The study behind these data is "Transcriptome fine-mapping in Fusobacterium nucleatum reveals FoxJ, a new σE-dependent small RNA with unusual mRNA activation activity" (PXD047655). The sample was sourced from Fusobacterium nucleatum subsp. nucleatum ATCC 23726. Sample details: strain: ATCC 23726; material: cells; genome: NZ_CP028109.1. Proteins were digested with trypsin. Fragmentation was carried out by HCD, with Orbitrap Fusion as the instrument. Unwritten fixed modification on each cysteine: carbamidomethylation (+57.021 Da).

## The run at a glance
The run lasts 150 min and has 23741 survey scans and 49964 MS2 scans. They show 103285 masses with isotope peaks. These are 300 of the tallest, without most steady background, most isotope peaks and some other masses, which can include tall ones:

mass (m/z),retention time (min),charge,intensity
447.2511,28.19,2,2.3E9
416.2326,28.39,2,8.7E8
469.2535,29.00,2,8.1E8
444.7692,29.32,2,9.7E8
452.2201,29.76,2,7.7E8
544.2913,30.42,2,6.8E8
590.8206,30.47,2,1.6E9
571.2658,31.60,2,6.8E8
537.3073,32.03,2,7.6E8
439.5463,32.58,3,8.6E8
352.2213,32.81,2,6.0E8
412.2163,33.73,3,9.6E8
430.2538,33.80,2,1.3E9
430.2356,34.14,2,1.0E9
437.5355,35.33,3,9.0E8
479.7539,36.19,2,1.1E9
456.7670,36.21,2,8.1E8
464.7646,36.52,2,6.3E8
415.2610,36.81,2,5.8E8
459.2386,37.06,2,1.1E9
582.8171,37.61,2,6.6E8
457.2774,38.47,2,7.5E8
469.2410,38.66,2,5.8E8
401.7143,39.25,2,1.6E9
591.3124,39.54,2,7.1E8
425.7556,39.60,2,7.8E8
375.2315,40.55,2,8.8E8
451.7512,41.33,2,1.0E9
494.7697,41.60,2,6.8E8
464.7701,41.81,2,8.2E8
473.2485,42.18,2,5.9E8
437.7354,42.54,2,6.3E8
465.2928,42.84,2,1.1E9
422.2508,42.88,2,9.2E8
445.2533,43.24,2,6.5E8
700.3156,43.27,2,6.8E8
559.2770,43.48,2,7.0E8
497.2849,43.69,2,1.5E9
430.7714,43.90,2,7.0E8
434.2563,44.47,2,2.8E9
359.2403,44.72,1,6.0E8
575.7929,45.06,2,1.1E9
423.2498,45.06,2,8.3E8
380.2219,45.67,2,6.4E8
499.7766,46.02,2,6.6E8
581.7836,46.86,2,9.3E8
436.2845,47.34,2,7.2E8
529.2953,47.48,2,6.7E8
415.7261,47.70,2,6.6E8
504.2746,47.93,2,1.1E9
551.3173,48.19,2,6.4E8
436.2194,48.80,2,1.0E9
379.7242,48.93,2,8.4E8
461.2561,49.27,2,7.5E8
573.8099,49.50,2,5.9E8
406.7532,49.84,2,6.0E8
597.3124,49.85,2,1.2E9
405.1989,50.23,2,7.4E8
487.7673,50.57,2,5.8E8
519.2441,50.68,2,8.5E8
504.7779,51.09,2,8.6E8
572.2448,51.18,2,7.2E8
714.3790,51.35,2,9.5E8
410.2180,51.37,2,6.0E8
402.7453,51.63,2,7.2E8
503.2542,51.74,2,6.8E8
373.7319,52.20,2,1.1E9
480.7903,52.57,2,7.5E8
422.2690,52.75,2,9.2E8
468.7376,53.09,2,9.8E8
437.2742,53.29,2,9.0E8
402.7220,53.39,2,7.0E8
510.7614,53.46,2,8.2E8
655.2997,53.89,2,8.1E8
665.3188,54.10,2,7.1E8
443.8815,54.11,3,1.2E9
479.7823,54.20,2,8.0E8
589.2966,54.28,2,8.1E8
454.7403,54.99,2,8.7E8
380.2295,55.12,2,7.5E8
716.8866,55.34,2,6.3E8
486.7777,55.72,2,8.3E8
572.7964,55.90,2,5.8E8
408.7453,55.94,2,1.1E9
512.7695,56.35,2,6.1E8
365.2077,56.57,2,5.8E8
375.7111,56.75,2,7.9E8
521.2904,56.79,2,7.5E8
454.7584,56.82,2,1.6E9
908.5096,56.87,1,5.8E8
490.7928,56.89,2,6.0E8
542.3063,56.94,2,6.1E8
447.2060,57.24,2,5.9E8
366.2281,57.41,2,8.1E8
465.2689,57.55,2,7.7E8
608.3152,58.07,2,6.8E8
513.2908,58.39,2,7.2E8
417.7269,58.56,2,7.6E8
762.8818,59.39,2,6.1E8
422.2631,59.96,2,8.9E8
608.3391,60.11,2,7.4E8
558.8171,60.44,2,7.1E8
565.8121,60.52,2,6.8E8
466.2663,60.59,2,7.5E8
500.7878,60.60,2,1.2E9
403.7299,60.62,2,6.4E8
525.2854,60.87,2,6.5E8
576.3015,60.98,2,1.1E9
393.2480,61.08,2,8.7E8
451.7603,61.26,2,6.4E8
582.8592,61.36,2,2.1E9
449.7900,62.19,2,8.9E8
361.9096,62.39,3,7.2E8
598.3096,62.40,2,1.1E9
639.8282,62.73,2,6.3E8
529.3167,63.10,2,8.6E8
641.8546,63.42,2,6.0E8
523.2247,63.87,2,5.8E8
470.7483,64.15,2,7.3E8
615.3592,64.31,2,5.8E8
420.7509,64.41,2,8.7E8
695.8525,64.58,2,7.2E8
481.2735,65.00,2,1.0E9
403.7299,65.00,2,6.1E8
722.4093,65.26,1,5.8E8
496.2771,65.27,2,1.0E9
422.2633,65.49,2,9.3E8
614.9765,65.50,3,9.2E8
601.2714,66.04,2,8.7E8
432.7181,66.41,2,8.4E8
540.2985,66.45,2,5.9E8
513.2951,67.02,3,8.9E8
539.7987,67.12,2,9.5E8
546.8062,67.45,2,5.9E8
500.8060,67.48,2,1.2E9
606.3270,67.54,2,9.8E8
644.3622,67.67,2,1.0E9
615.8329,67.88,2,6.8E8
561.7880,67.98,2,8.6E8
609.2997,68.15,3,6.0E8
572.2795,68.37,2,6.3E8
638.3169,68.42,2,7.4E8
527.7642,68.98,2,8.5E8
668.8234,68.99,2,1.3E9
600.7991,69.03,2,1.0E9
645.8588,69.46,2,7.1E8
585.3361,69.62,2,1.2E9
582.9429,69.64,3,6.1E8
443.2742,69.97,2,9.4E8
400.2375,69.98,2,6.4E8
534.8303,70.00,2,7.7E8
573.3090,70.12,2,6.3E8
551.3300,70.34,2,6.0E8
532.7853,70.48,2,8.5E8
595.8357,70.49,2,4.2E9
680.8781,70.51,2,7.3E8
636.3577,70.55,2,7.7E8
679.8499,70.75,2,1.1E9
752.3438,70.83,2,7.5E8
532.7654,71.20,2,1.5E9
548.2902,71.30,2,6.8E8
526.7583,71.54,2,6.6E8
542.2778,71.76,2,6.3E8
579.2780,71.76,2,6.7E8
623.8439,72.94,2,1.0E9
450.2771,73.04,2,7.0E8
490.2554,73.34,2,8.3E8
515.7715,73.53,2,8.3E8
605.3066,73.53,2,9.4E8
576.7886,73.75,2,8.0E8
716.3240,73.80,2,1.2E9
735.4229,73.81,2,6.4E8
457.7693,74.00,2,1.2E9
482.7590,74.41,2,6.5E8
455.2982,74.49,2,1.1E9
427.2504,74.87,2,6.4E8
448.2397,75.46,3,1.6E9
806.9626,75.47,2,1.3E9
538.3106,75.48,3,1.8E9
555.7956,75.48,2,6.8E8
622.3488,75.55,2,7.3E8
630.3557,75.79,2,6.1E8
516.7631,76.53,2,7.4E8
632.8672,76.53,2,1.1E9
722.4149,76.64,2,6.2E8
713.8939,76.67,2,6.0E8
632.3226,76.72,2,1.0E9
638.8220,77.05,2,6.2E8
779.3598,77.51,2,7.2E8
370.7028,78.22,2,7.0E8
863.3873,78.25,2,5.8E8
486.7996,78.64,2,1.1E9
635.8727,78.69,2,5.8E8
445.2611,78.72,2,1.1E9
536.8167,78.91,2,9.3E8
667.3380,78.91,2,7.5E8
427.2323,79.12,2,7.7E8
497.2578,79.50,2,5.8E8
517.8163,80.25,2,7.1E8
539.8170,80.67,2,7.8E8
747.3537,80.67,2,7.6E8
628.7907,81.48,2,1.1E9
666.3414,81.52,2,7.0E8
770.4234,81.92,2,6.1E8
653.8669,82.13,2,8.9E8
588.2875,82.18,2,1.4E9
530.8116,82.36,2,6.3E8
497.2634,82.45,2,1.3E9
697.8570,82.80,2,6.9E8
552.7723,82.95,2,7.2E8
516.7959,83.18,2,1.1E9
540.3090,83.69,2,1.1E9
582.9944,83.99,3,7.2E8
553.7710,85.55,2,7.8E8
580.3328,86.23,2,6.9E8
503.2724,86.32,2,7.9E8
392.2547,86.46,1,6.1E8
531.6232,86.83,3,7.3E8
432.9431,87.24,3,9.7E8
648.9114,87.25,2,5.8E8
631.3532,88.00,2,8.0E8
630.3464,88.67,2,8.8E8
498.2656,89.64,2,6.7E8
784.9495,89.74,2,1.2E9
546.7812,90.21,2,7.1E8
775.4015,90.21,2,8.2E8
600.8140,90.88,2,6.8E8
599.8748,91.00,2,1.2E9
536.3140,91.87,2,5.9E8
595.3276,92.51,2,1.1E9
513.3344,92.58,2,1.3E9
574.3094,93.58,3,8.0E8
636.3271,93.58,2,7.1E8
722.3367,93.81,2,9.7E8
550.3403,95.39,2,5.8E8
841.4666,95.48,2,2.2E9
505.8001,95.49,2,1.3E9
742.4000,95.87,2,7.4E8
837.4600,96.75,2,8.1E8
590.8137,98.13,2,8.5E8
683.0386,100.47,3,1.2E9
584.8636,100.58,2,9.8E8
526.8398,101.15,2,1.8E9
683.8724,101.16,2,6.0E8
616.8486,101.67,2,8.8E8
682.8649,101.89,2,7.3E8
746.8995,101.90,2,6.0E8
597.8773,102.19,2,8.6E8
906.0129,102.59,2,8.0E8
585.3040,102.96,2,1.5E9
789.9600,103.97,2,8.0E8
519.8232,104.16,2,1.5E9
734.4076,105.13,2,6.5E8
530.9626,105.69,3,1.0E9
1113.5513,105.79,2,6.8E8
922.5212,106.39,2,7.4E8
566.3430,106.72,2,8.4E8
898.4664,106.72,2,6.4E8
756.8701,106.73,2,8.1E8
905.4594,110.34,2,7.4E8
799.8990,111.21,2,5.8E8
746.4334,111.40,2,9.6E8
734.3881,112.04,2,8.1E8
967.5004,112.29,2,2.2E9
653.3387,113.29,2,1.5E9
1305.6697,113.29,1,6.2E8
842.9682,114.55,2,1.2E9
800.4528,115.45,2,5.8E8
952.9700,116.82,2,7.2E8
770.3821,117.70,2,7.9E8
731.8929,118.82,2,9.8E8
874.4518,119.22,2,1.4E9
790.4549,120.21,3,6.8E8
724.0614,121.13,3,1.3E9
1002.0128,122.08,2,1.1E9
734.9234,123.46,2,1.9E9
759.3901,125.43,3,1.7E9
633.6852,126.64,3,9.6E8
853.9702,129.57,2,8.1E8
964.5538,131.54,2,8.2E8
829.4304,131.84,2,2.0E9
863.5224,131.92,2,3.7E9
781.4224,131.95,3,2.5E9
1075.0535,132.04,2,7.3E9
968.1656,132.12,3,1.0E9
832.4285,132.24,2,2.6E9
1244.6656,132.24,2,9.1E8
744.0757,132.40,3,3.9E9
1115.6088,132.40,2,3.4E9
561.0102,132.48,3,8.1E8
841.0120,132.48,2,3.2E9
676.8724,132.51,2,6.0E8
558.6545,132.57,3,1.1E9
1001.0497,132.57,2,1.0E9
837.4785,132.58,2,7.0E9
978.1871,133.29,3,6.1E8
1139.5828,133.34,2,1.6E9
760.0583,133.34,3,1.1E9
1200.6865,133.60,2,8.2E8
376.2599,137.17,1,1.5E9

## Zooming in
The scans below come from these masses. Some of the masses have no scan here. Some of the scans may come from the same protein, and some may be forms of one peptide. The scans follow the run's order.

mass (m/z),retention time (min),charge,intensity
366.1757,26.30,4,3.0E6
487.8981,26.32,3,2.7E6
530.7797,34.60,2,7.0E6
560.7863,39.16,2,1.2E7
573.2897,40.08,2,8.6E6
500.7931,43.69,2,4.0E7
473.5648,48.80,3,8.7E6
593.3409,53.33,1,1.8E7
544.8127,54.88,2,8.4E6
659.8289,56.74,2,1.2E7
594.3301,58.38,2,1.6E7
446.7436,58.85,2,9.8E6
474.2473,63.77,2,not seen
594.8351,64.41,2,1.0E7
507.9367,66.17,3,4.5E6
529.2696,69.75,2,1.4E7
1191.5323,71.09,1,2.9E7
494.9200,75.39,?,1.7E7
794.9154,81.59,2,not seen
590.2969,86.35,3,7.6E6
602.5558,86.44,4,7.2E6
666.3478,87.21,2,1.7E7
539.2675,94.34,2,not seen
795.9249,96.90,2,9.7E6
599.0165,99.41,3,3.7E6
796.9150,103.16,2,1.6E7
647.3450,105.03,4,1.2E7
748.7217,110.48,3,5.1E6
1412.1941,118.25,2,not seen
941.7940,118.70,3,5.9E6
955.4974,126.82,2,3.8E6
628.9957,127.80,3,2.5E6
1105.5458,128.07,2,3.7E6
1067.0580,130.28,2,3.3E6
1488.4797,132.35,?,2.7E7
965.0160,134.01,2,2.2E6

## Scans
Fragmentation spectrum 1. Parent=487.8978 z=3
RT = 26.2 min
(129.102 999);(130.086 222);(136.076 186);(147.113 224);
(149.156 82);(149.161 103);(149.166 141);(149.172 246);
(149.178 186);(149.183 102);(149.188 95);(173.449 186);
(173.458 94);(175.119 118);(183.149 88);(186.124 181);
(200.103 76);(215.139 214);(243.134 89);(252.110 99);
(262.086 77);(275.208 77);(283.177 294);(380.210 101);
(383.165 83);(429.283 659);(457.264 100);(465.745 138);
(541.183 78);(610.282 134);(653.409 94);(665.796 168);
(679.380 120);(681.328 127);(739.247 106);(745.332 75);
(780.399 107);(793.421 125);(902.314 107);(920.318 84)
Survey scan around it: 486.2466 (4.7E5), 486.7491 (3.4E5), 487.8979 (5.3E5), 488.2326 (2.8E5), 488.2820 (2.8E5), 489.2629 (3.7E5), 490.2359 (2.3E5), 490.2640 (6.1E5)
Identified fragments: {"y1-H2O": 129.102, "y1-NH3": 130.086, "imm(Y)": 136.076, "y1": 147.113, "a2": 215.139, "b2": 243.134, "y2": 275.208, "int. PGK": 283.177, "y4": 429.283, "y8^2": 465.745, "int. CEHN": 541.183, "y10^2": 610.282, "y11-H2O^2": 665.796, "y6": 679.380, "y7": 793.421}
Best hit: IECEHNSYPGKK
Estimated confidence: near certain, 99%
Protein: ATP--cob(I)alamin adenosyltransferase (HMPREF0397_1337, D5RDQ2)

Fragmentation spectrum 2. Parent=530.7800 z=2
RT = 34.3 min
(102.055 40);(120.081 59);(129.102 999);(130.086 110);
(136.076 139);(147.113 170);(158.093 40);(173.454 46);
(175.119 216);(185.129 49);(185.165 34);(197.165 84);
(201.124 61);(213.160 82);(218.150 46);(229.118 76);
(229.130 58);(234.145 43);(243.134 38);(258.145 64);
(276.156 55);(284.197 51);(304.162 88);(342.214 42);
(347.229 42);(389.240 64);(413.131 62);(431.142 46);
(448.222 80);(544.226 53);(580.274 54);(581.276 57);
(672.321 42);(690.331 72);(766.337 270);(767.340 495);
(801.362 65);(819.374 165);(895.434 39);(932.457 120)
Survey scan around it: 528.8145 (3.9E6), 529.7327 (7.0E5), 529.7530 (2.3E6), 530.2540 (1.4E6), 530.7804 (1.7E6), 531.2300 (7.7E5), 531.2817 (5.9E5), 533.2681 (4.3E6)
Identified fragments: {"imm(E)": 102.055, "y1-H2O": 129.102, "y1-NH3": 130.086, "y1": 147.113, "y2-H2O": 258.145, "y2": 276.156, "y3": 389.240, "int. EGED": 431.142, "b6": 672.321, "y6": 690.331, "y7-H2O": 801.362, "y7": 819.374, "y8": 932.457}
Best hit: KIEGEDLEK
Estimated confidence: near certain, 99%
Protein: ATP--cob(I)alamin adenosyltransferase (HMPREF0397_1337, D5RDQ2)

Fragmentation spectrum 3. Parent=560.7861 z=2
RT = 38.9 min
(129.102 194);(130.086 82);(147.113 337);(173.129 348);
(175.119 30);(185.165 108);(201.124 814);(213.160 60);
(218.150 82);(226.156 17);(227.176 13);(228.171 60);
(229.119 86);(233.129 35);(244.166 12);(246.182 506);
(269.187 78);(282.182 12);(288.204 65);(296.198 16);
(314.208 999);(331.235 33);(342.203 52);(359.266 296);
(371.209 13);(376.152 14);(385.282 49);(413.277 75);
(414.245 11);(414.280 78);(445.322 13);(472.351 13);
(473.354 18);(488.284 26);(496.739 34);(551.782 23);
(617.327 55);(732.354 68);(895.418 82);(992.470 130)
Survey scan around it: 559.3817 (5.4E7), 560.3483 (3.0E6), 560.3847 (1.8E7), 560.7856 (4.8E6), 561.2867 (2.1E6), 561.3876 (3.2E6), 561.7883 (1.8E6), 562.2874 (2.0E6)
Identified fragments: {"y1": 175.119, "b2": 226.156, "y2": 288.204, "b3-H2O": 371.209, "y4": 488.284, "y8^2": 496.739, "prec-H2O^2": 551.782, "y5": 617.327, "y6": 732.354, "y7": 895.418, "y8": 992.470}
Best hit: KPYDEAEIR
Estimated confidence: very likely, 90%
Protein: ATP--cob(I)alamin adenosyltransferase (HMPREF0397_1337, D5RDQ2)

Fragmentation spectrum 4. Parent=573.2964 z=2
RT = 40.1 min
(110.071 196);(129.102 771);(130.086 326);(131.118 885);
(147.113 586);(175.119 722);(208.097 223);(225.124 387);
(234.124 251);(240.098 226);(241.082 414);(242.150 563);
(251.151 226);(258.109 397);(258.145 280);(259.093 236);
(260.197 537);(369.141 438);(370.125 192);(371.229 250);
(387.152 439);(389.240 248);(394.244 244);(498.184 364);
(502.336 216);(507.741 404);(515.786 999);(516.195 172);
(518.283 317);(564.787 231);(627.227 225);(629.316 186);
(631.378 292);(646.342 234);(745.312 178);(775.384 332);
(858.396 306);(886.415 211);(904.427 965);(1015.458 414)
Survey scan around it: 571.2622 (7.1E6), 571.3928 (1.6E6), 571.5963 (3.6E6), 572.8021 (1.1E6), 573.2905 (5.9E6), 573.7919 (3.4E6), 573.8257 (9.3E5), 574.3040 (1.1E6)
Identified fragments: {"y1": 175.119, "y6^2": 394.244, "y4": 502.336, "y8^2": 515.786, "prec-NH3^2": 564.787, "y5": 631.378, "b6": 745.312, "b7": 858.396}
Best hit: DNERETIIR
Estimated confidence: very likely, 90%
Protein: ATP--cob(I)alamin adenosyltransferase (HMPREF0397_1337, D5RDQ2)
Likely co-fragmented peptide: LQEEQEELK (2+, m/z 573.29): y1 147.113, b2 242.150, y2 260.197, y3 389.240, y4 518.283, y5 646.342, y6 775.384, y7 904.427

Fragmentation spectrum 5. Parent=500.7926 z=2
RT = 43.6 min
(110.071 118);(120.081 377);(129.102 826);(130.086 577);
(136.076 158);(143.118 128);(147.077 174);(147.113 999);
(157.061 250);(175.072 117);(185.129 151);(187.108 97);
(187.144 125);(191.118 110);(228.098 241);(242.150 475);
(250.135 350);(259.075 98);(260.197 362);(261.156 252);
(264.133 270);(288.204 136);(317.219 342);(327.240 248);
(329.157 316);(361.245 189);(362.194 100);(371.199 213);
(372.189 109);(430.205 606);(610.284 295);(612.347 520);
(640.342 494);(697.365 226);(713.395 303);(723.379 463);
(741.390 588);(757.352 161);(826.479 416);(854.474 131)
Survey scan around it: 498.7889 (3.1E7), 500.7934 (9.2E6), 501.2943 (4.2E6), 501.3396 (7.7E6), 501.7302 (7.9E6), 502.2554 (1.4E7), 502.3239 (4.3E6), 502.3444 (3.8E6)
Identified fragments: {"y1-H2O": 129.102, "y1-NH3": 130.086, "y1": 147.113, "y2": 260.197, "b5^2": 264.133, "b3": 329.157, "y3": 361.245, "b7-H2O^2": 362.194, "b7^2": 371.199, "b4": 430.205, "a6": 612.347, "b6": 640.342, "a7": 713.395, "b7-H2O": 723.379, "b7": 741.390, "a8": 826.479, "b8": 854.474}
Best hit: RGDTPITLK
Estimated confidence: near certain, 99%
Protein: ATP--cob(I)alamin adenosyltransferase (HMPREF0397_1337, D5RDQ2)

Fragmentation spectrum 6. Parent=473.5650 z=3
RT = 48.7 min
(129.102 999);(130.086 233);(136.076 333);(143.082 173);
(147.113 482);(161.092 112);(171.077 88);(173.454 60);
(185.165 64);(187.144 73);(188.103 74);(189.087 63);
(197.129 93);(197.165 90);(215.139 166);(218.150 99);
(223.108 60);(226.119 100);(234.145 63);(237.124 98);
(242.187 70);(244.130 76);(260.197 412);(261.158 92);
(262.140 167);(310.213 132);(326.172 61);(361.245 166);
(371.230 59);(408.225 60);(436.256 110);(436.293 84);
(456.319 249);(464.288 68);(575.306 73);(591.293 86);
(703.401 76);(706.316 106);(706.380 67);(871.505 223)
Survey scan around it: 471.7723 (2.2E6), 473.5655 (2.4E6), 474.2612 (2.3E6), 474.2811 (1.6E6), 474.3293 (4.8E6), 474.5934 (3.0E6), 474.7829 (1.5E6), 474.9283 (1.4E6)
Identified fragments: {"y1-H2O": 129.102, "y1-NH3": 130.086, "imm(Y)": 136.076, "y1": 147.113, "a2": 161.092, "b2-H2O": 171.077, "b2": 189.087, "y2": 218.150, "y5": 575.306, "y6": 703.401}
Best hit: STYSNYKDEIAK
Estimated confidence: very likely, 90%
Protein: ATP--cob(I)alamin adenosyltransferase (HMPREF0397_1337, D5RDQ2)

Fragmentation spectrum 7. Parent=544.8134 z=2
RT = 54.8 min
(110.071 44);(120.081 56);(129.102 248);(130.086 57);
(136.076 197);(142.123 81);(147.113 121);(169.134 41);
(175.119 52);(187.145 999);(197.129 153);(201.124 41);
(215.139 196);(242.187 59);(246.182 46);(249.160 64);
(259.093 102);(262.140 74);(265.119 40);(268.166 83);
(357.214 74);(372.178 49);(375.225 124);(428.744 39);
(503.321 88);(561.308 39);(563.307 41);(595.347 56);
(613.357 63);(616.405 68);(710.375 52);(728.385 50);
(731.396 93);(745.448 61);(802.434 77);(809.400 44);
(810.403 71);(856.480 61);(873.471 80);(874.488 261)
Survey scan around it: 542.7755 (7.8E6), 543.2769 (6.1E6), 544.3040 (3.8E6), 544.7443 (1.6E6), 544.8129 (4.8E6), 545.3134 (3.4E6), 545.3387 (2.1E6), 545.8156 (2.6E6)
Identified fragments: {"y1-H2O": 129.102, "y1-NH3": 130.086, "y1": 147.113, "a2": 187.145, "b2-H2O": 197.129, "b2": 215.139, "int. IK": 242.187, "int. EE": 259.093, "y2": 262.140, "y3-H2O": 357.214, "int. IEE": 372.178, "y3": 375.225, "y7-H2O^2": 428.744, "y4": 503.321, "y5": 616.405, "y6": 745.448, "y7-H2O": 856.480, "y7": 874.488}
Best hit: TIEEIKLDK
Estimated confidence: near certain, 99%
Protein: ATP--cob(I)alamin adenosyltransferase (HMPREF0397_1337, D5RDQ2)

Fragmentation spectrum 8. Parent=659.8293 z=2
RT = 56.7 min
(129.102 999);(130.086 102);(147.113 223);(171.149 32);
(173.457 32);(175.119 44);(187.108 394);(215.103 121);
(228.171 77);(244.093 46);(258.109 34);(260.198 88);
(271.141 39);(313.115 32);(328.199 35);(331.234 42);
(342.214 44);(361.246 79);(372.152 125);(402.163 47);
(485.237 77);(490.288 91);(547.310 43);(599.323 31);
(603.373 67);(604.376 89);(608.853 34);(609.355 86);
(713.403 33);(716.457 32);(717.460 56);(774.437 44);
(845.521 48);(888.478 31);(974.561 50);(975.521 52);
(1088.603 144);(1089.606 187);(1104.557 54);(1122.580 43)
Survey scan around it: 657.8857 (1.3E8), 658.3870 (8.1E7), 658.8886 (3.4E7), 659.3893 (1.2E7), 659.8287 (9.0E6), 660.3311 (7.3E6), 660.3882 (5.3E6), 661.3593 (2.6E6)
Identified fragments: {"y1-H2O": 129.102, "y1-NH3": 130.086, "y1": 147.113, "a2": 187.108, "b2": 215.103, "y2": 260.198, "y3": 331.234, "int. NSEA": 402.163, "y5": 547.310, "y7": 774.437, "y8": 888.478, "y9": 975.521, "y10": 1104.557}
Best hit: DVESNINSEAIK
Estimated confidence: near certain, 99%
Protein: ATP--cob(I)alamin adenosyltransferase (HMPREF0397_1337, D5RDQ2)

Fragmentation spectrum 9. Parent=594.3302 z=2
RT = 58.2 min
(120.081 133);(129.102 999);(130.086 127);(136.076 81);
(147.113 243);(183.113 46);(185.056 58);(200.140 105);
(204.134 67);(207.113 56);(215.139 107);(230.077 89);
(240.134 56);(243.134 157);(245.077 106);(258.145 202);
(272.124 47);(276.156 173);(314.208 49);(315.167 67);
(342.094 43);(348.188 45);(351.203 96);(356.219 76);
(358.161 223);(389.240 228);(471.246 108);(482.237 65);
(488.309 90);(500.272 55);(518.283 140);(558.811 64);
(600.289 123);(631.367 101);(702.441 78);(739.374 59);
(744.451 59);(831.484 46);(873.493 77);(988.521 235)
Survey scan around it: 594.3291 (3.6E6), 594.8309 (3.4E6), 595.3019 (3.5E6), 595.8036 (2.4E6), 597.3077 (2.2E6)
Identified fragments: {"y1-H2O": 129.102, "y1-NH3": 130.086, "y1": 147.113, "b2-NH3": 183.113, "b2": 200.140, "y2-H2O": 258.145, "y2": 276.156, "b3": 315.167, "int. ELI": 356.219, "int. DEL": 358.161, "y3": 389.240, "int. DELI": 471.246, "y4-H2O": 500.272, "y4": 518.283, "y9^2": 558.811, "y5": 631.367, "y6": 744.451, "y7": 873.493, "y8": 988.521}
Best hit: AKDELIEIEK
Estimated confidence: near certain, 99%
Protein: ATP--cob(I)alamin adenosyltransferase (HMPREF0397_1337, D5RDQ2)

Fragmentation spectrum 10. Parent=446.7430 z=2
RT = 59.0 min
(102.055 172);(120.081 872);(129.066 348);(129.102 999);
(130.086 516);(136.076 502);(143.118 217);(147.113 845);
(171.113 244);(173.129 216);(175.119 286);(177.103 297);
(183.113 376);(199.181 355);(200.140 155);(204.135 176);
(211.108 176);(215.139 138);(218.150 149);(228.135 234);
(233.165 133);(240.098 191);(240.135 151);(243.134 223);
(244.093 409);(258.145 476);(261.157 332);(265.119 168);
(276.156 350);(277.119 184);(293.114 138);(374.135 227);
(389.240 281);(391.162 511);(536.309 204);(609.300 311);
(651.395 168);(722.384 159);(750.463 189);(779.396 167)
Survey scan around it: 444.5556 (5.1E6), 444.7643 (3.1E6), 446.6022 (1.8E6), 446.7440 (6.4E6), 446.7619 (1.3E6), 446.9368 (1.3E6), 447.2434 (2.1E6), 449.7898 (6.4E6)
Identified fragments: {"imm(E)": 102.055, "imm(F)": 120.081, "y1-H2O": 129.102, "y1-NH3": 130.086, "y1": 147.113, "a2": 200.140, "b2-NH3": 211.108, "b2": 228.135, "y2-H2O": 258.145, "y2": 276.156, "y3": 389.240, "int. NEF": 391.162, "y4": 536.309, "y6": 779.396}
Best hit: LNEFLEK
Estimated confidence: likely, 70%
Next best: INEFLEK (long shot, 25%)
Protein: ATP--cob(I)alamin adenosyltransferase (HMPREF0397_1337, D5RDQ2)

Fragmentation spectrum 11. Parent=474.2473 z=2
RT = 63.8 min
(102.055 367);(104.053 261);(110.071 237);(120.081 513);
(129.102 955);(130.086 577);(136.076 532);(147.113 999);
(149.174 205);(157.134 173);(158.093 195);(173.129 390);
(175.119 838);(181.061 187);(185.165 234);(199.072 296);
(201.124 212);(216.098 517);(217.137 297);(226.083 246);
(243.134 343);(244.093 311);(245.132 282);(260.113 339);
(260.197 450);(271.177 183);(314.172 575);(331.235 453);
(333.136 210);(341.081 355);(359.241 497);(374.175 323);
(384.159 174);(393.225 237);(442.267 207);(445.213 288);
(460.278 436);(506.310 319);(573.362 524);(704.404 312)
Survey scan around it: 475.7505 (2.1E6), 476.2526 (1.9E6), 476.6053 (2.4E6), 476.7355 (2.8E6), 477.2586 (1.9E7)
Identified fragments: {"imm(E)": 102.055, "imm(M)": 104.053, "y1-H2O": 129.102, "y1-NH3": 130.086, "y1": 147.113, "a2": 216.098, "b2-H2O": 226.083, "b2": 244.093, "y2": 260.197, "int. LEA": 314.172, "y3": 331.235, "int. EML": 374.175, "y4-H2O": 442.267, "int. MLEA": 445.213, "y4": 460.278, "y5": 573.362, "y6": 704.404}
Best hit: NEMLEAIK
Estimated confidence: near certain, 99%
Protein: ATP--cob(I)alamin adenosyltransferase (HMPREF0397_1337, D5RDQ2)

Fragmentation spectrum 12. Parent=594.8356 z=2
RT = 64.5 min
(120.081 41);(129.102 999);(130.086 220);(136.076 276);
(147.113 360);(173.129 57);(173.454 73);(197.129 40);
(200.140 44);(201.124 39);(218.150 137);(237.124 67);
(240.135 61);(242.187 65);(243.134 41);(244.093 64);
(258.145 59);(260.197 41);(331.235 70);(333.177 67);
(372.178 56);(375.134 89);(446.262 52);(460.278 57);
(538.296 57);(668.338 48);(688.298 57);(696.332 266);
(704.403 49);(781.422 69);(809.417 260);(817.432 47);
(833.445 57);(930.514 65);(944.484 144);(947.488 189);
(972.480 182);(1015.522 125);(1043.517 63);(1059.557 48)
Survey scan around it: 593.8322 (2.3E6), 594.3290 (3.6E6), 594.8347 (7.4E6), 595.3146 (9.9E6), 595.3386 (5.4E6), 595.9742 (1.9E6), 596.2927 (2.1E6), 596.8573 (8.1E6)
Relative to scan 11, the neutral mass is about 241.18 Da heavier. Recurring here: that scan's y1, y2, y3, y4 and y6.
Identified fragments: {"y1-H2O": 129.102, "y1-NH3": 130.086, "y1": 147.113, "b2": 242.187, "y2": 260.197, "y3": 331.235, "int. NEM": 375.134, "y4": 460.278, "y9^2": 538.296, "y6": 704.403, "y7": 833.445, "y8": 947.488}
Best hit: LKNEMLEAIK
Estimated confidence: near certain, 99%
Protein: ATP--cob(I)alamin adenosyltransferase (HMPREF0397_1337, D5RDQ2)
Likely co-fragmented peptide: KEIEELLGEK (2+, m/z 594.33): b2 258.145, y3 333.177, y4 446.262, y7 817.432, y8 930.514, y9 1059.557

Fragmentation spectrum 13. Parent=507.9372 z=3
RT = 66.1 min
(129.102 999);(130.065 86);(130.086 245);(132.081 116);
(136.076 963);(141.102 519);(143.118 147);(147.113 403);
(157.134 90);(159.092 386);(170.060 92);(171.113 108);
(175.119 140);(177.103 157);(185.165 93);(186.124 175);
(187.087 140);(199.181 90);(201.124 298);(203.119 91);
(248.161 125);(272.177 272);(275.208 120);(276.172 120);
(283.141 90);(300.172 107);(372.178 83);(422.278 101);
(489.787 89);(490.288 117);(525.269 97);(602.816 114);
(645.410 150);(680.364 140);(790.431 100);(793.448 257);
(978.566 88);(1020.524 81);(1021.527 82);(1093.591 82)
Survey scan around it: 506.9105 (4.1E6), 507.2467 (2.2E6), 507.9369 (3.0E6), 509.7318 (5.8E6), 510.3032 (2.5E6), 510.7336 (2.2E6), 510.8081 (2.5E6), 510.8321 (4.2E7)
Identified fragments: {"y1-H2O": 129.102, "y1-NH3": 130.086, "y1": 147.113, "imm(W)": 159.092, "a2": 272.177, "y2": 275.208, "b2": 300.172, "int. LEE": 372.178, "y3": 422.278, "y8^2": 489.787, "y10-H2O^2": 602.816, "y5": 680.364, "y6": 793.448, "y8": 978.566, "y9": 1093.591}
Best hit: LWEDGKLEEFKK
Estimated confidence: very likely, 95%
Protein: ATP--cob(I)alamin adenosyltransferase (HMPREF0397_1337, D5RDQ2)

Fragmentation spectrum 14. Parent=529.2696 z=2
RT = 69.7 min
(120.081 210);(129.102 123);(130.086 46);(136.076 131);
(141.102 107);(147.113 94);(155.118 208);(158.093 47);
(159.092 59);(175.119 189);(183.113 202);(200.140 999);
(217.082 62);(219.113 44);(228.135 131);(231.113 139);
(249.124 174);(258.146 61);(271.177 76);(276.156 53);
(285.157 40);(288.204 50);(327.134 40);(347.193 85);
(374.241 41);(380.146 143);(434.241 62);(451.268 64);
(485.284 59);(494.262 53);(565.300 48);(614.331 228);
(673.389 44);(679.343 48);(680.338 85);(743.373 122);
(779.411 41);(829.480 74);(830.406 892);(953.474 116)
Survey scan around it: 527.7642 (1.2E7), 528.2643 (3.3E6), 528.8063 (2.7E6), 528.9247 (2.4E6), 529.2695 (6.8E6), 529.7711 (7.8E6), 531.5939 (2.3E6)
Identified fragments: {"imm(Y)": 136.076, "y1-NH3": 158.093, "y1": 175.119, "a2": 200.140, "int. SE": 217.082, "b2": 228.135, "y2-NH3": 271.177, "y2": 288.204, "int. YY": 327.134, "int. SEY": 380.146, "y3-NH3": 434.241, "y3": 451.268, "y4": 614.331, "y5": 743.373, "y6": 830.406}
Best hit: NISEYYLR
Estimated confidence: near certain, 99%
Protein: ATP--cob(I)alamin adenosyltransferase (HMPREF0397_1337, D5RDQ2)

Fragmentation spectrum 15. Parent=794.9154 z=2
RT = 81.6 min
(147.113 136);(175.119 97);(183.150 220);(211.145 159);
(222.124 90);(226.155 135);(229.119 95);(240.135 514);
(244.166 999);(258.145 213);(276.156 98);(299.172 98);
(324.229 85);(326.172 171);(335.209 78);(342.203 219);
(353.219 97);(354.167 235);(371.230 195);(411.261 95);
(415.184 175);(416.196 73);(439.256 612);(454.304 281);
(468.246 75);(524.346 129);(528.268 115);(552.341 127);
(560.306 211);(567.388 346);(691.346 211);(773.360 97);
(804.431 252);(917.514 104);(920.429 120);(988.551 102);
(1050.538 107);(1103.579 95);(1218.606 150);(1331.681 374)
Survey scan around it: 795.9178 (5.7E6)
Identified fragments: {"y1": 147.113, "b2-H2O": 240.135, "b2": 258.145, "y2": 276.156, "b3-H2O": 353.219, "b3": 371.230, "int. IDDA": 415.184, "int. LMGN": 416.196, "b4-H2O": 468.246, "y5": 560.306, "y6": 691.346, "y7": 804.431, "y8": 917.514, "y9": 988.551, "y10": 1103.579, "y11": 1218.606, "y12": 1331.681}
Best hit: EKIDDAILMGNIEK
Estimated confidence: near certain, 99%
Protein: ATP--cob(I)alamin adenosyltransferase (HMPREF0397_1337, D5RDQ2)

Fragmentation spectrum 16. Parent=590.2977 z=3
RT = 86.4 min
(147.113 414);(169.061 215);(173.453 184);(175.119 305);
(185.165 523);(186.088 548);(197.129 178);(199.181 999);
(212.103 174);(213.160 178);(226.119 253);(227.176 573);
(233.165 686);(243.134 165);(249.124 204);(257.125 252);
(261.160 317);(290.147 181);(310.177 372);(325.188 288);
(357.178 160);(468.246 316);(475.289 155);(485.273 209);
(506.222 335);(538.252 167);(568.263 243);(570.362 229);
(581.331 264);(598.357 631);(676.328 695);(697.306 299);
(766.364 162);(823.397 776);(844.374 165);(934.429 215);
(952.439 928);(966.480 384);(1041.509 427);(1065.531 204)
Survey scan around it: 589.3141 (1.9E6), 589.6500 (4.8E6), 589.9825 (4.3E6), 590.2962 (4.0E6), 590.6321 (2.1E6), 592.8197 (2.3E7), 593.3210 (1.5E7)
Identified fragments: {"y1": 147.113, "y2": 310.177, "int. LEN": 357.178, "b4-NH3": 468.246, "b4": 485.273, "y4": 568.263, "a5": 570.362, "b5-NH3": 581.331, "b5": 598.357, "y5": 697.306, "y6": 844.374}
Best hit: KLENIVNNFEEEYK
Estimated confidence: near certain, 99%
Protein: ATP--cob(I)alamin adenosyltransferase (HMPREF0397_1337, D5RDQ2)

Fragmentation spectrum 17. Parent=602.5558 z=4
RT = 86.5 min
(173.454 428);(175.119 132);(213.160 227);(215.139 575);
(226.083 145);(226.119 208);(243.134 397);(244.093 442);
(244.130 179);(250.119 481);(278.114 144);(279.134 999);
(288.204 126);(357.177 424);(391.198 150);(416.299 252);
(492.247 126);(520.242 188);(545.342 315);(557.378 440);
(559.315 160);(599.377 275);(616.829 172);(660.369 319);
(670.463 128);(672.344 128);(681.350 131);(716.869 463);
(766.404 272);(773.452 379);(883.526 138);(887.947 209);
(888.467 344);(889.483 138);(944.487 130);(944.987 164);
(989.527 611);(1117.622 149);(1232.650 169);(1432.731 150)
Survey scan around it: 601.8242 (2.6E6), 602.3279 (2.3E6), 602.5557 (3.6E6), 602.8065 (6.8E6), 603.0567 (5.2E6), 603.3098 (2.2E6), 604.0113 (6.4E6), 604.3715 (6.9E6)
Identified fragments: {"a2": 215.139, "int. EN-H2O": 226.083, "b2": 243.134, "int. EN": 244.093, "int. DK": 244.130, "int. NY-CO": 250.119, "int. NY": 278.114, "b3": 357.177, "int. NYL": 391.198, "y3": 416.299, "a4": 492.247, "b4": 520.242, "y4": 545.342, "y9^2": 559.315, "y10^2": 616.829, "y5": 660.369, "y11-H2O^2": 672.344, "y11^2": 681.350, "y12^2": 716.869, "y13^2": 766.404, "y6": 773.452, "y15^2": 887.947, "y16^2": 944.487, "y16^2 isotope": 944.987, "y8": 989.527, "y9": 1117.622, "y10": 1232.650, "y12": 1432.731}
Best hit: LENYLNEVAEDKTDIDELRK
Estimated confidence: near certain, 99%
Protein: ATP--cob(I)alamin adenosyltransferase (HMPREF0397_1337, D5RDQ2)

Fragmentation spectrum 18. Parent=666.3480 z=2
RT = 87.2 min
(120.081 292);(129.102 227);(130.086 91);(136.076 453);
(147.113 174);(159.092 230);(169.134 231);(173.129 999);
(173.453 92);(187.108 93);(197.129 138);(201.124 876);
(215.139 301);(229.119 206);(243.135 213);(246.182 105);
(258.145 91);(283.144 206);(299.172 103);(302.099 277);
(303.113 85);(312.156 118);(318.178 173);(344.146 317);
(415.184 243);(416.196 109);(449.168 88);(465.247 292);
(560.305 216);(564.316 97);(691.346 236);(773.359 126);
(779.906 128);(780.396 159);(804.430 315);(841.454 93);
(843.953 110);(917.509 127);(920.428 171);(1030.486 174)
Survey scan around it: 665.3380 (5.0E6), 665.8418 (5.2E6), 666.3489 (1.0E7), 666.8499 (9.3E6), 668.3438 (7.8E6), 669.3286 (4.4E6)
Compared with scan 15, this peptide measures about 257.13 Da lighter. The peaks in common include that scan's y1, y5, y6, y7 and y8.
Identified fragments: {"y1-H2O": 129.102, "y1-NH3": 130.086, "y1": 147.113, "a2": 201.124, "b2": 229.119, "y2-H2O": 258.145, "int. DDA": 302.099, "int. MGN": 303.113, "b3": 344.146, "b4": 415.184, "int. LMGN": 416.196, "y5": 560.305, "y6": 691.346, "y7": 804.430, "y8": 917.509}
Best hit: IDDAILMGNIEK
Estimated confidence: near certain, 99%
Protein: ATP--cob(I)alamin adenosyltransferase (HMPREF0397_1337, D5RDQ2)

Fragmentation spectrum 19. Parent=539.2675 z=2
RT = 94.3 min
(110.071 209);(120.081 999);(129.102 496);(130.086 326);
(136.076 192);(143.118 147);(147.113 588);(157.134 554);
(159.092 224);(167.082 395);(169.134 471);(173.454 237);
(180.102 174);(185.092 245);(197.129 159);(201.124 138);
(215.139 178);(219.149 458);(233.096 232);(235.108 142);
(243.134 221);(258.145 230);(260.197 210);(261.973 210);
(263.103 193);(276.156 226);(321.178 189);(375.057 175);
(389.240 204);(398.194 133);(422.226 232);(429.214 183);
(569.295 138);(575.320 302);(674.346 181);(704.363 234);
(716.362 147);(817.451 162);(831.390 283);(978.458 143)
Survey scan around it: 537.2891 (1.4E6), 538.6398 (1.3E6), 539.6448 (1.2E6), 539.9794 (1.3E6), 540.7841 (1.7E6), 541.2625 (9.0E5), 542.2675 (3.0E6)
Identified fragments: {"imm(F)": 120.081, "y1-H2O": 129.102, "y1-NH3": 130.086, "y1": 147.113, "a2": 219.149, "y3": 321.178, "y4": 422.226, "y5": 569.295, "y6": 716.362, "y7": 831.390, "y8": 978.458}
Best hit: VFDFFTSSK
Estimated confidence: near certain, 99%
Protein: ATP--cob(I)alamin adenosyltransferase (HMPREF0397_1337, D5RDQ2)

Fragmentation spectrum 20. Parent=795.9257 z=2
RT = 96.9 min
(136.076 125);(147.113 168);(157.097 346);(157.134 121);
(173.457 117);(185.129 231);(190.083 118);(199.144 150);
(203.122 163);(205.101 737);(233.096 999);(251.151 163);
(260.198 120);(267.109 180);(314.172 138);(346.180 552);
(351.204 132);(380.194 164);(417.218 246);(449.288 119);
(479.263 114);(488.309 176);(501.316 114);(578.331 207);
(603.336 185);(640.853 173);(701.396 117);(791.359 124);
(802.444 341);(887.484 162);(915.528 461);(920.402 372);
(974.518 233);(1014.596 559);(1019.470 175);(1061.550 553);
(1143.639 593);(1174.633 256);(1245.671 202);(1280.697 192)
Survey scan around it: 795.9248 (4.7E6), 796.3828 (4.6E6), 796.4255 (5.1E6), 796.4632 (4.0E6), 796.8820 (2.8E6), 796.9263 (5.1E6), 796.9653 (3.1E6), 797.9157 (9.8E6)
Identified fragments: {"y1": 147.113, "int. LA-CO": 157.134, "int. LA": 185.129, "a2": 205.101, "b2": 233.096, "y2": 260.198, "b3": 346.180, "b4": 417.218, "y4": 488.309, "y5": 603.336, "y8": 887.484, "y9": 974.518, "y10": 1061.550, "y11": 1174.633, "y12": 1245.671}
Best hit: TMLALSSGNIDEVIK
Estimated confidence: near certain, 99%
Protein: ATP--cob(I)alamin adenosyltransferase (HMPREF0397_1337, D5RDQ2)
Likely co-fragmented peptide: VVLHEVLTAELAAAR (2+, m/z 796.46): b2 199.144, b4 449.288, y5 501.316, b5 578.331, y7 701.396, y8 802.444, y9 915.528, y10 1014.596, y11 1143.639, y12 1280.697

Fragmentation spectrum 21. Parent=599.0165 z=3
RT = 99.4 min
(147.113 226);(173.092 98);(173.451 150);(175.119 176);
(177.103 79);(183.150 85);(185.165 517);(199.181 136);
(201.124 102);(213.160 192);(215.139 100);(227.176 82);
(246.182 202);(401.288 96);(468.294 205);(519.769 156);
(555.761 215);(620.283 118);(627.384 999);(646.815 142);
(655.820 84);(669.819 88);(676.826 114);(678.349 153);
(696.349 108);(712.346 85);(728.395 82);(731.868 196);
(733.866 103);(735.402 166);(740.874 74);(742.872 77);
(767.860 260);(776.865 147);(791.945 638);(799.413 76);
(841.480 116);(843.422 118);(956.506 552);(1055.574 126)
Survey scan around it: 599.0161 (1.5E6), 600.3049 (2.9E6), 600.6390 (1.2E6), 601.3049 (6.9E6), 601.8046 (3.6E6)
Identified fragments: {"y1": 175.119, "a2": 185.165, "b2": 213.160, "y3": 401.288, "y5": 627.384, "y12^2": 735.402, "y13^2": 791.945, "y14^2": 841.480}
Best hit: IVISLREEIDPELIR
Estimated confidence: very likely, 90%
Protein: ATP--cob(I)alamin adenosyltransferase (HMPREF0397_1337, D5RDQ2)

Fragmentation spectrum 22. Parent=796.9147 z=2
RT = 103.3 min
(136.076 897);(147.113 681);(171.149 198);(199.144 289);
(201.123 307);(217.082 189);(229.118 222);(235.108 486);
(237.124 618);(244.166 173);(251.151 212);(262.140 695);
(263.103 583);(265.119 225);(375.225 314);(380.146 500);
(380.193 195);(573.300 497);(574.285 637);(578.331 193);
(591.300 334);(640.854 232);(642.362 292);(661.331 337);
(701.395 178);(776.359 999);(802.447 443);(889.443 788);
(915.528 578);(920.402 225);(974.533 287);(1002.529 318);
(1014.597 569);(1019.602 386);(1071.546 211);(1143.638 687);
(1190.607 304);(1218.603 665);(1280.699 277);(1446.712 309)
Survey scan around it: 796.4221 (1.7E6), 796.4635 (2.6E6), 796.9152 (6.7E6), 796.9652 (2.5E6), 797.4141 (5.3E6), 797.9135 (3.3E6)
Identified fragments: {"y1": 147.113, "y2": 262.140, "y3": 375.225, "y5": 591.300, "b5": 661.331, "b6": 776.359, "b7": 889.443, "a8": 974.533, "b8": 1002.529, "b9-H2O": 1071.546, "a10": 1190.607, "b10": 1218.603, "b12": 1446.712}
Best hit: IREFDDLISELDK
Estimated confidence: near certain, 99%
Protein: ATP--cob(I)alamin adenosyltransferase (HMPREF0397_1337, D5RDQ2)
Likely co-fragmented peptide: VVLHEVLTAELAAAR (2+, m/z 796.46): b2 199.144, b5 578.331, y7 701.395, y8 802.447, y9 915.528, y10 1014.597, y11 1143.638, y12 1280.699

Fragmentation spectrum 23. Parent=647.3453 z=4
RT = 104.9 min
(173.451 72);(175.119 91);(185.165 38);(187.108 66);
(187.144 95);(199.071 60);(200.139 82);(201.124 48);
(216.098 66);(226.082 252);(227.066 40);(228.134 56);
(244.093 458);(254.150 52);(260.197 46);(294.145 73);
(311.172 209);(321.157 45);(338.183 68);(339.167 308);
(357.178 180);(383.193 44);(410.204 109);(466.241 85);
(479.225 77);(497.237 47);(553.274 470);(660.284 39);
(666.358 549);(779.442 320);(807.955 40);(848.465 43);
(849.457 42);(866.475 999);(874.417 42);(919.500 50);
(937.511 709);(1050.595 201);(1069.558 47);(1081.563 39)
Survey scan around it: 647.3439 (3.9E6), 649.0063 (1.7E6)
Identified fragments: {"y3^2": 187.144, "y2": 260.197, "y15-NH3^2": 848.465, "b8": 874.417}
Best hit: TIKEDTGEVTLDSPKEDLLEILK
Estimated confidence: toss-up, 55%
Protein: ATP--cob(I)alamin adenosyltransferase (HMPREF0397_1337, D5RDQ2), if the peptide is right

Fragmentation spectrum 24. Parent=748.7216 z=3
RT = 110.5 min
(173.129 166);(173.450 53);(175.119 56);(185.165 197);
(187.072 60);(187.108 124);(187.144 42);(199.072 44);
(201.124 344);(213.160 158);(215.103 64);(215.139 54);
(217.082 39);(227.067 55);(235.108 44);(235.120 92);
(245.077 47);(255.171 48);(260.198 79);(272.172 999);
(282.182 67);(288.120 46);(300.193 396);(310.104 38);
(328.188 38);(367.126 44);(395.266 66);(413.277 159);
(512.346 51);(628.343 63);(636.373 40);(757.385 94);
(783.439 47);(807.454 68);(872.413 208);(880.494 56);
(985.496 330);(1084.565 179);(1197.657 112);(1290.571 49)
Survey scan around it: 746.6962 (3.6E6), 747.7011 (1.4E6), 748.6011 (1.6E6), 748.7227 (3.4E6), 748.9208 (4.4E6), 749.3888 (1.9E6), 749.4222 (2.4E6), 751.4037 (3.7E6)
Identified fragments: {"y3^2": 187.144, "a2": 217.082, "b2-H2O": 227.067, "b2": 245.077, "y2": 260.198, "y14^2": 807.454}
Best hit: EDTGEVTLDSPKEDLLEILK
Estimated confidence: toss-up, 60%
Protein: ATP--cob(I)alamin adenosyltransferase (HMPREF0397_1337, D5RDQ2), if the peptide is right
Likely co-fragmented peptide: SLVLVLDEIQDPR (2+, m/z 748.92): y1 175.119, b2 201.124, y2 272.172, b3 300.193, b4 413.277, b5 512.346, y5 628.343, y6 757.385, y7 872.413, y8 985.496, y9 1084.565

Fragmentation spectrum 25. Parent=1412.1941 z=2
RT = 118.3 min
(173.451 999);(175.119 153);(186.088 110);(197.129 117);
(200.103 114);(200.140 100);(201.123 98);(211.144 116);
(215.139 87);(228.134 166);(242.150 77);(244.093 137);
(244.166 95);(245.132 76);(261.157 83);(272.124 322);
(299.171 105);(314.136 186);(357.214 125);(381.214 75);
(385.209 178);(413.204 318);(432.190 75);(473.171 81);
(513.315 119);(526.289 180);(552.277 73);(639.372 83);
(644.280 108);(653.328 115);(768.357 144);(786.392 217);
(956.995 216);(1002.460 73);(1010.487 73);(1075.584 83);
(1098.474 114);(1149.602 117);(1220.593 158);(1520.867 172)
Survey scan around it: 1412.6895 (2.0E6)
Identified fragments: {"y2": 261.157, "b3": 272.124, "a4": 357.214, "b4": 385.209, "y4": 552.277, "y5": 653.328, "y6": 768.357, "y9": 1098.474}
Best hit: AAEIPTDVILFNIDNVSDQDTYQNK
Estimated confidence: very likely, 90%
Protein: ATP--cob(I)alamin adenosyltransferase (HMPREF0397_1337, D5RDQ2)

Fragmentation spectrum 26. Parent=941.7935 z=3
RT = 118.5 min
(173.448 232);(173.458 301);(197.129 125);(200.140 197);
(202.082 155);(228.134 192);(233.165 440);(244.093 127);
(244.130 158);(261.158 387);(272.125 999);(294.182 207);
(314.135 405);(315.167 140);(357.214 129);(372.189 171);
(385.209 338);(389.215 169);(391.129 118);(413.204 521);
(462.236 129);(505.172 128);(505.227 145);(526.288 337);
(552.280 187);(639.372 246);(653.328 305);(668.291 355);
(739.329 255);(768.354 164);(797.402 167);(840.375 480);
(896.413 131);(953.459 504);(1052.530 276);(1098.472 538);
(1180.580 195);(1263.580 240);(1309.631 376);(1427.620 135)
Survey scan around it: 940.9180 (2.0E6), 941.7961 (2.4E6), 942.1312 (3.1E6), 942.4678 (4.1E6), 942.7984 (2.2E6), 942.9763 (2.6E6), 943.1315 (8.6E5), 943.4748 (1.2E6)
The same neutral mass as scan 25, in a different charge state and at about the same time. The peaks in common include scan 25's b3, b4, y2, y4, y5, y6 and y9.
Identified fragments: {"a3": 244.130, "y2": 261.158, "b3": 272.125, "int. PTD": 314.135, "a4": 357.214, "y3-NH3": 372.189, "b4": 385.209, "y3": 389.215, "int. PTDV": 413.204, "int. PTDVI": 526.288, "y4": 552.280, "int. PTDVIL": 639.372, "y5": 653.328, "y6": 768.354, "b8": 797.402, "y7": 896.413, "y9": 1098.472}
Best hit: AAEIPTDVILFNIDNVSDQDTYQNK
Estimated confidence: very likely, 90%
Protein: ATP--cob(I)alamin adenosyltransferase (HMPREF0397_1337, D5RDQ2)

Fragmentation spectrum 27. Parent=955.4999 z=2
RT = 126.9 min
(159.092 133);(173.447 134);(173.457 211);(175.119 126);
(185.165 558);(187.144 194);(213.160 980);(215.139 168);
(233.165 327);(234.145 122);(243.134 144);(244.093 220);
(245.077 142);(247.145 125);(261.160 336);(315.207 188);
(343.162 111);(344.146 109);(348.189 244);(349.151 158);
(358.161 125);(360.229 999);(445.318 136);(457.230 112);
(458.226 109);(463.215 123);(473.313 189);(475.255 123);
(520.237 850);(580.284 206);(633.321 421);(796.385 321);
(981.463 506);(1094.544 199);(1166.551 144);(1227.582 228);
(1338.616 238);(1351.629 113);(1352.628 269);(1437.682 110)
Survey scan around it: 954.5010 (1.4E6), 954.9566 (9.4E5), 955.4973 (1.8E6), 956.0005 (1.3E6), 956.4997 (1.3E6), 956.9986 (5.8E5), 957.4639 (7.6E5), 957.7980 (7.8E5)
Identified fragments: {"a2": 185.165, "b2": 213.160, "int. EI-CO": 215.139, "int. FL-CO": 233.165, "y2": 234.145, "int. EI": 243.134, "int. DE": 245.077, "int. VF": 247.145, "int. FL": 261.160, "int. VDE": 344.146, "y3": 348.189, "int. GQY": 349.151, "int. DEI": 358.161, "b3": 360.229, "a4": 445.318, "int. LVDE": 457.230, "y4": 463.215, "b4": 473.313, "int. FLVD": 475.255, "y5": 520.237, "y6": 633.321, "y7": 796.385, "y9": 981.463, "y10": 1094.544, "y12": 1338.616, "y13": 1437.682}
Best hit: IVFLVDEIGQYIGDNSK
Estimated confidence: near certain, 99%
Protein: ATP--cob(I)alamin adenosyltransferase (HMPREF0397_1337, D5RDQ2)

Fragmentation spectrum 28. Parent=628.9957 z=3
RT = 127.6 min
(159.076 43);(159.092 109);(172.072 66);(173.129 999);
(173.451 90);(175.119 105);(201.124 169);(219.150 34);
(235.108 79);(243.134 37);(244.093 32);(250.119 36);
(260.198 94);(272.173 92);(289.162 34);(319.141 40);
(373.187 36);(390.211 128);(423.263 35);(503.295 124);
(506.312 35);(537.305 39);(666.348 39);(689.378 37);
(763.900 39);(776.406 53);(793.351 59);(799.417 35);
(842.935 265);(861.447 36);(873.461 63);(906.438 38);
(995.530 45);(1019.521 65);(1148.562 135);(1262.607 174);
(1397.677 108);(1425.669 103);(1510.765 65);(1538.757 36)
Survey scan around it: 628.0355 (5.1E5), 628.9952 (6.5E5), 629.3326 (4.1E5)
Identified fragments: {"int. SA": 159.076, "a2": 173.129, "b2": 201.124, "int. SF": 235.108, "int. LE": 243.134, "int. EN": 244.093, "y2": 260.198, "y3": 423.263, "y4": 537.305, "y5": 666.348, "y12^2": 763.900, "y13^2": 799.417, "y14^2": 842.935}
Best hit: SISAESFRDILENYLK
Estimated confidence: near certain, 99%
Protein: ATP--cob(I)alamin adenosyltransferase (HMPREF0397_1337, D5RDQ2)

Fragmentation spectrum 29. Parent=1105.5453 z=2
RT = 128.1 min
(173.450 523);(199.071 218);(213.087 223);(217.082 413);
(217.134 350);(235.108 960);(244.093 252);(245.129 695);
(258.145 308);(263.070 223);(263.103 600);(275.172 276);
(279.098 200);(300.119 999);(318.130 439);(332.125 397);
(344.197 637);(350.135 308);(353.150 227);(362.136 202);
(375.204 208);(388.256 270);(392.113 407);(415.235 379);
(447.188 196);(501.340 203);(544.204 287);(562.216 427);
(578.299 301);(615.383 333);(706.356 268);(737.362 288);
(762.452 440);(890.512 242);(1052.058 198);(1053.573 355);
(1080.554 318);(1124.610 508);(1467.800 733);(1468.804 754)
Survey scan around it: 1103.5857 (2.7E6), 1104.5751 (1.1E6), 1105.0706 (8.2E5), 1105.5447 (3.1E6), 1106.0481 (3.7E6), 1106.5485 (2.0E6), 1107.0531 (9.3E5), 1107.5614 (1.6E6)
Identified fragments: {"int. SE-H2O": 199.071, "int. SE": 217.082, "int. PF-CO": 217.134, "a2": 235.108, "int. PF": 245.129, "y2-NH3": 258.145, "b2": 263.103, "y2": 275.172, "int. SET-H2O": 300.119, "int. SET": 318.130, "b3-H2O": 332.125, "int. PFV": 344.197, "b3": 350.135, "int. FNL": 375.204, "y3": 388.256, "int. PFVA": 415.235, "y4": 501.340, "b5-H2O": 562.216, "int. PFVAY": 578.299, "y5": 615.383, "int. PFVAYQ": 706.356, "y6": 762.452, "y7": 890.512, "y8": 1053.573, "y9": 1124.610, "y12": 1467.800, "y12 isotope": 1468.804}
Best hit: DFSETYPFVAYQFNLLQK
Estimated confidence: near certain, 99%
Protein: ATP--cob(I)alamin adenosyltransferase (HMPREF0397_1337, D5RDQ2)

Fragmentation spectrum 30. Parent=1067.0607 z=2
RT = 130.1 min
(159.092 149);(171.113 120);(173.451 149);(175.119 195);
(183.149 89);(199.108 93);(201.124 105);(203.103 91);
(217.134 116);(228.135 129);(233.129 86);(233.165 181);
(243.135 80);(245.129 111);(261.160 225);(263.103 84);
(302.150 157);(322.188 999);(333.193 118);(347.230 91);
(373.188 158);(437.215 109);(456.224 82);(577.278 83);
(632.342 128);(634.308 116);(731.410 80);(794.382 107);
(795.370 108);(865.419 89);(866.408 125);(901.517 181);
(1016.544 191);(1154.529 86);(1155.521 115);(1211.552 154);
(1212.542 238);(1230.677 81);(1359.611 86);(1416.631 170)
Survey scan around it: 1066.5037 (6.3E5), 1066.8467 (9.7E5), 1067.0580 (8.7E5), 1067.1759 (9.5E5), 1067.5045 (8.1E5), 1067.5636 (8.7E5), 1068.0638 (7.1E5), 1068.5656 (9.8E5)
Identified fragments: {"imm(W)": 159.092, "a2": 171.113, "b2": 199.108, "y2": 333.193, "y5": 632.342, "y6": 731.410, "y8": 901.517, "y9": 1016.544, "y11": 1230.677}
Best hit: TPYGWGQLTIN[Deamidated]GLVGELWK
Estimated confidence: very likely, 90%
Protein: ATP--cob(I)alamin adenosyltransferase (HMPREF0397_1337, D5RDQ2)

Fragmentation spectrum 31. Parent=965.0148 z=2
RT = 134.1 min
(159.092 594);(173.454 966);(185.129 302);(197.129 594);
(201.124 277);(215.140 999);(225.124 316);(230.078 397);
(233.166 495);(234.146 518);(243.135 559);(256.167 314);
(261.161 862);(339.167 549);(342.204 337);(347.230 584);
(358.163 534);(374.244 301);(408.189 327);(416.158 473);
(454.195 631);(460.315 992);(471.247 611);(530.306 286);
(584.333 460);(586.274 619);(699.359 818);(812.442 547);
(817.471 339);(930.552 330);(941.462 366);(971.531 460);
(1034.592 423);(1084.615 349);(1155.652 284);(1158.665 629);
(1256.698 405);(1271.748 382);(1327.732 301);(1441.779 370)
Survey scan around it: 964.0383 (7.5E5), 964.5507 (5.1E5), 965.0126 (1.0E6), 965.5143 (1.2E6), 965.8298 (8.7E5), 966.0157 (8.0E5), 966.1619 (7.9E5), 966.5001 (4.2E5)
Identified fragments: {"imm(W)": 159.092, "a2": 215.140, "b2-H2O": 225.124, "y2": 234.146, "b2": 243.135, "b3-H2O": 339.167, "int. IDL": 342.204, "y3": 347.230, "int. LDE": 358.163, "int. NDW": 416.158, "b4-H2O": 454.195, "y4": 460.315, "int. LLDE": 471.247, "y7": 817.471, "y8": 930.552, "y10": 1158.665, "y11": 1271.748}
Best hit: ELNDWIDLLDEIILSK
Estimated confidence: near certain, 99%
Protein: ATP--cob(I)alamin adenosyltransferase (HMPREF0397_1337, D5RDQ2)

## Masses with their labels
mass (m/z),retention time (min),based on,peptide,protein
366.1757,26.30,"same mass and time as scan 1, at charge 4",IECEHNSYPGKK,ATP--cob(I)alamin adenosyltransferase (D5RDQ2)
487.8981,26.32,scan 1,IECEHNSYPGKK,ATP--cob(I)alamin adenosyltransferase (D5RDQ2)
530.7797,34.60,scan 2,KIEGEDLEK,ATP--cob(I)alamin adenosyltransferase (D5RDQ2)
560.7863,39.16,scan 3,KPYDEAEIR,ATP--cob(I)alamin adenosyltransferase (D5RDQ2)
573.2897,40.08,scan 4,DNERETIIR,ATP--cob(I)alamin adenosyltransferase (D5RDQ2)
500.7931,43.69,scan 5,RGDTPITLK,ATP--cob(I)alamin adenosyltransferase (D5RDQ2)
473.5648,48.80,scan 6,STYSNYKDEIAK,ATP--cob(I)alamin adenosyltransferase (D5RDQ2)
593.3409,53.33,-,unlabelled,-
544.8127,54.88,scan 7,TIEEIKLDK,ATP--cob(I)alamin adenosyltransferase (D5RDQ2)
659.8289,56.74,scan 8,DVESNINSEAIK,ATP--cob(I)alamin adenosyltransferase (D5RDQ2)
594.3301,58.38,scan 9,AKDELIEIEK,ATP--cob(I)alamin adenosyltransferase (D5RDQ2)
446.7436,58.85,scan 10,LNEFLEK (I or L uncertain),ATP--cob(I)alamin adenosyltransferase (D5RDQ2)
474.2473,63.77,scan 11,NEMLEAIK,ATP--cob(I)alamin adenosyltransferase (D5RDQ2)
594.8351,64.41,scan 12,LKNEMLEAIK,ATP--cob(I)alamin adenosyltransferase (D5RDQ2)
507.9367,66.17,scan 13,LWEDGKLEEFKK,ATP--cob(I)alamin adenosyltransferase (D5RDQ2)
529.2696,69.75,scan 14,NISEYYLR,ATP--cob(I)alamin adenosyltransferase (D5RDQ2)
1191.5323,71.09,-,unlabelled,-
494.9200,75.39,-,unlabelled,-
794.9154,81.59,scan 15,EKIDDAILMGNIEK,ATP--cob(I)alamin adenosyltransferase (D5RDQ2)
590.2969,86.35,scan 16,KLENIVNNFEEEYK,ATP--cob(I)alamin adenosyltransferase (D5RDQ2)
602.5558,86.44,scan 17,LENYLNEVAEDKTDIDELRK,ATP--cob(I)alamin adenosyltransferase (D5RDQ2)
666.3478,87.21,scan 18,IDDAILMGNIEK,ATP--cob(I)alamin adenosyltransferase (D5RDQ2)
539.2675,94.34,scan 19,VFDFFTSSK,ATP--cob(I)alamin adenosyltransferase (D5RDQ2)
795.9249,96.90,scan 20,TMLALSSGNIDEVIK,ATP--cob(I)alamin adenosyltransferase (D5RDQ2)
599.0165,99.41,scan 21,IVISLREEIDPELIR,ATP--cob(I)alamin adenosyltransferase (D5RDQ2)
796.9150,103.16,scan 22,IREFDDLISELDK,ATP--cob(I)alamin adenosyltransferase (D5RDQ2)
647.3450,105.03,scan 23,TIKEDTGEVTLDSPKEDLLEILK (uncertain),"ATP--cob(I)alamin adenosyltransferase (D5RDQ2), if the peptide is right"
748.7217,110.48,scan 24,EDTGEVTLDSPKEDLLEILK (uncertain),"ATP--cob(I)alamin adenosyltransferase (D5RDQ2), if the peptide is right"
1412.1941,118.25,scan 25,AAEIPTDVILFNIDNVSDQDTYQNK,ATP--cob(I)alamin adenosyltransferase (D5RDQ2)
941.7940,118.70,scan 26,AAEIPTDVILFNIDNVSDQDTYQNK,ATP--cob(I)alamin adenosyltransferase (D5RDQ2)
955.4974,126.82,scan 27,IVFLVDEIGQYIGDNSK,ATP--cob(I)alamin adenosyltransferase (D5RDQ2)
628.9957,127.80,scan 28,SISAESFRDILENYLK,ATP--cob(I)alamin adenosyltransferase (D5RDQ2)
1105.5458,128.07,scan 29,DFSETYPFVAYQFNLLQK,ATP--cob(I)alamin adenosyltransferase (D5RDQ2)
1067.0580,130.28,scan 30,TPYGWGQLTIN[Deamidated]GLVGELWK,ATP--cob(I)alamin adenosyltransferase (D5RDQ2)
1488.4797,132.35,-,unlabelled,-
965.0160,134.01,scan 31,ELNDWIDLLDEIILSK,ATP--cob(I)alamin adenosyltransferase (D5RDQ2)

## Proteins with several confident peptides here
- Scans 1, 2, 3, 4, 5, 6, 7, 8, 9, 10, 11, 12, 13, 14, 15, 16, 17, 18, 19, 20, 21, 22, 25, 26, 27, 28, 29, 30 and 31: 28 peptides of ATP--cob(I)alamin adenosyltransferase (HMPREF0397_1337, D5RDQ2). These scans cover residues 106-144, 175-186, 236-251, 259-275, 328-342, 350-358, 387-404, 668-676, 743-751, 772-783, 795-830, 864-878, 922-949, 976-984, 1016-1024, 1030-1052, 1084-1090, 1109-1122, 1132-1151, 1155-1166 and 1233-1242 of its 1250 residues. Scans 23 and 24 may belong here too.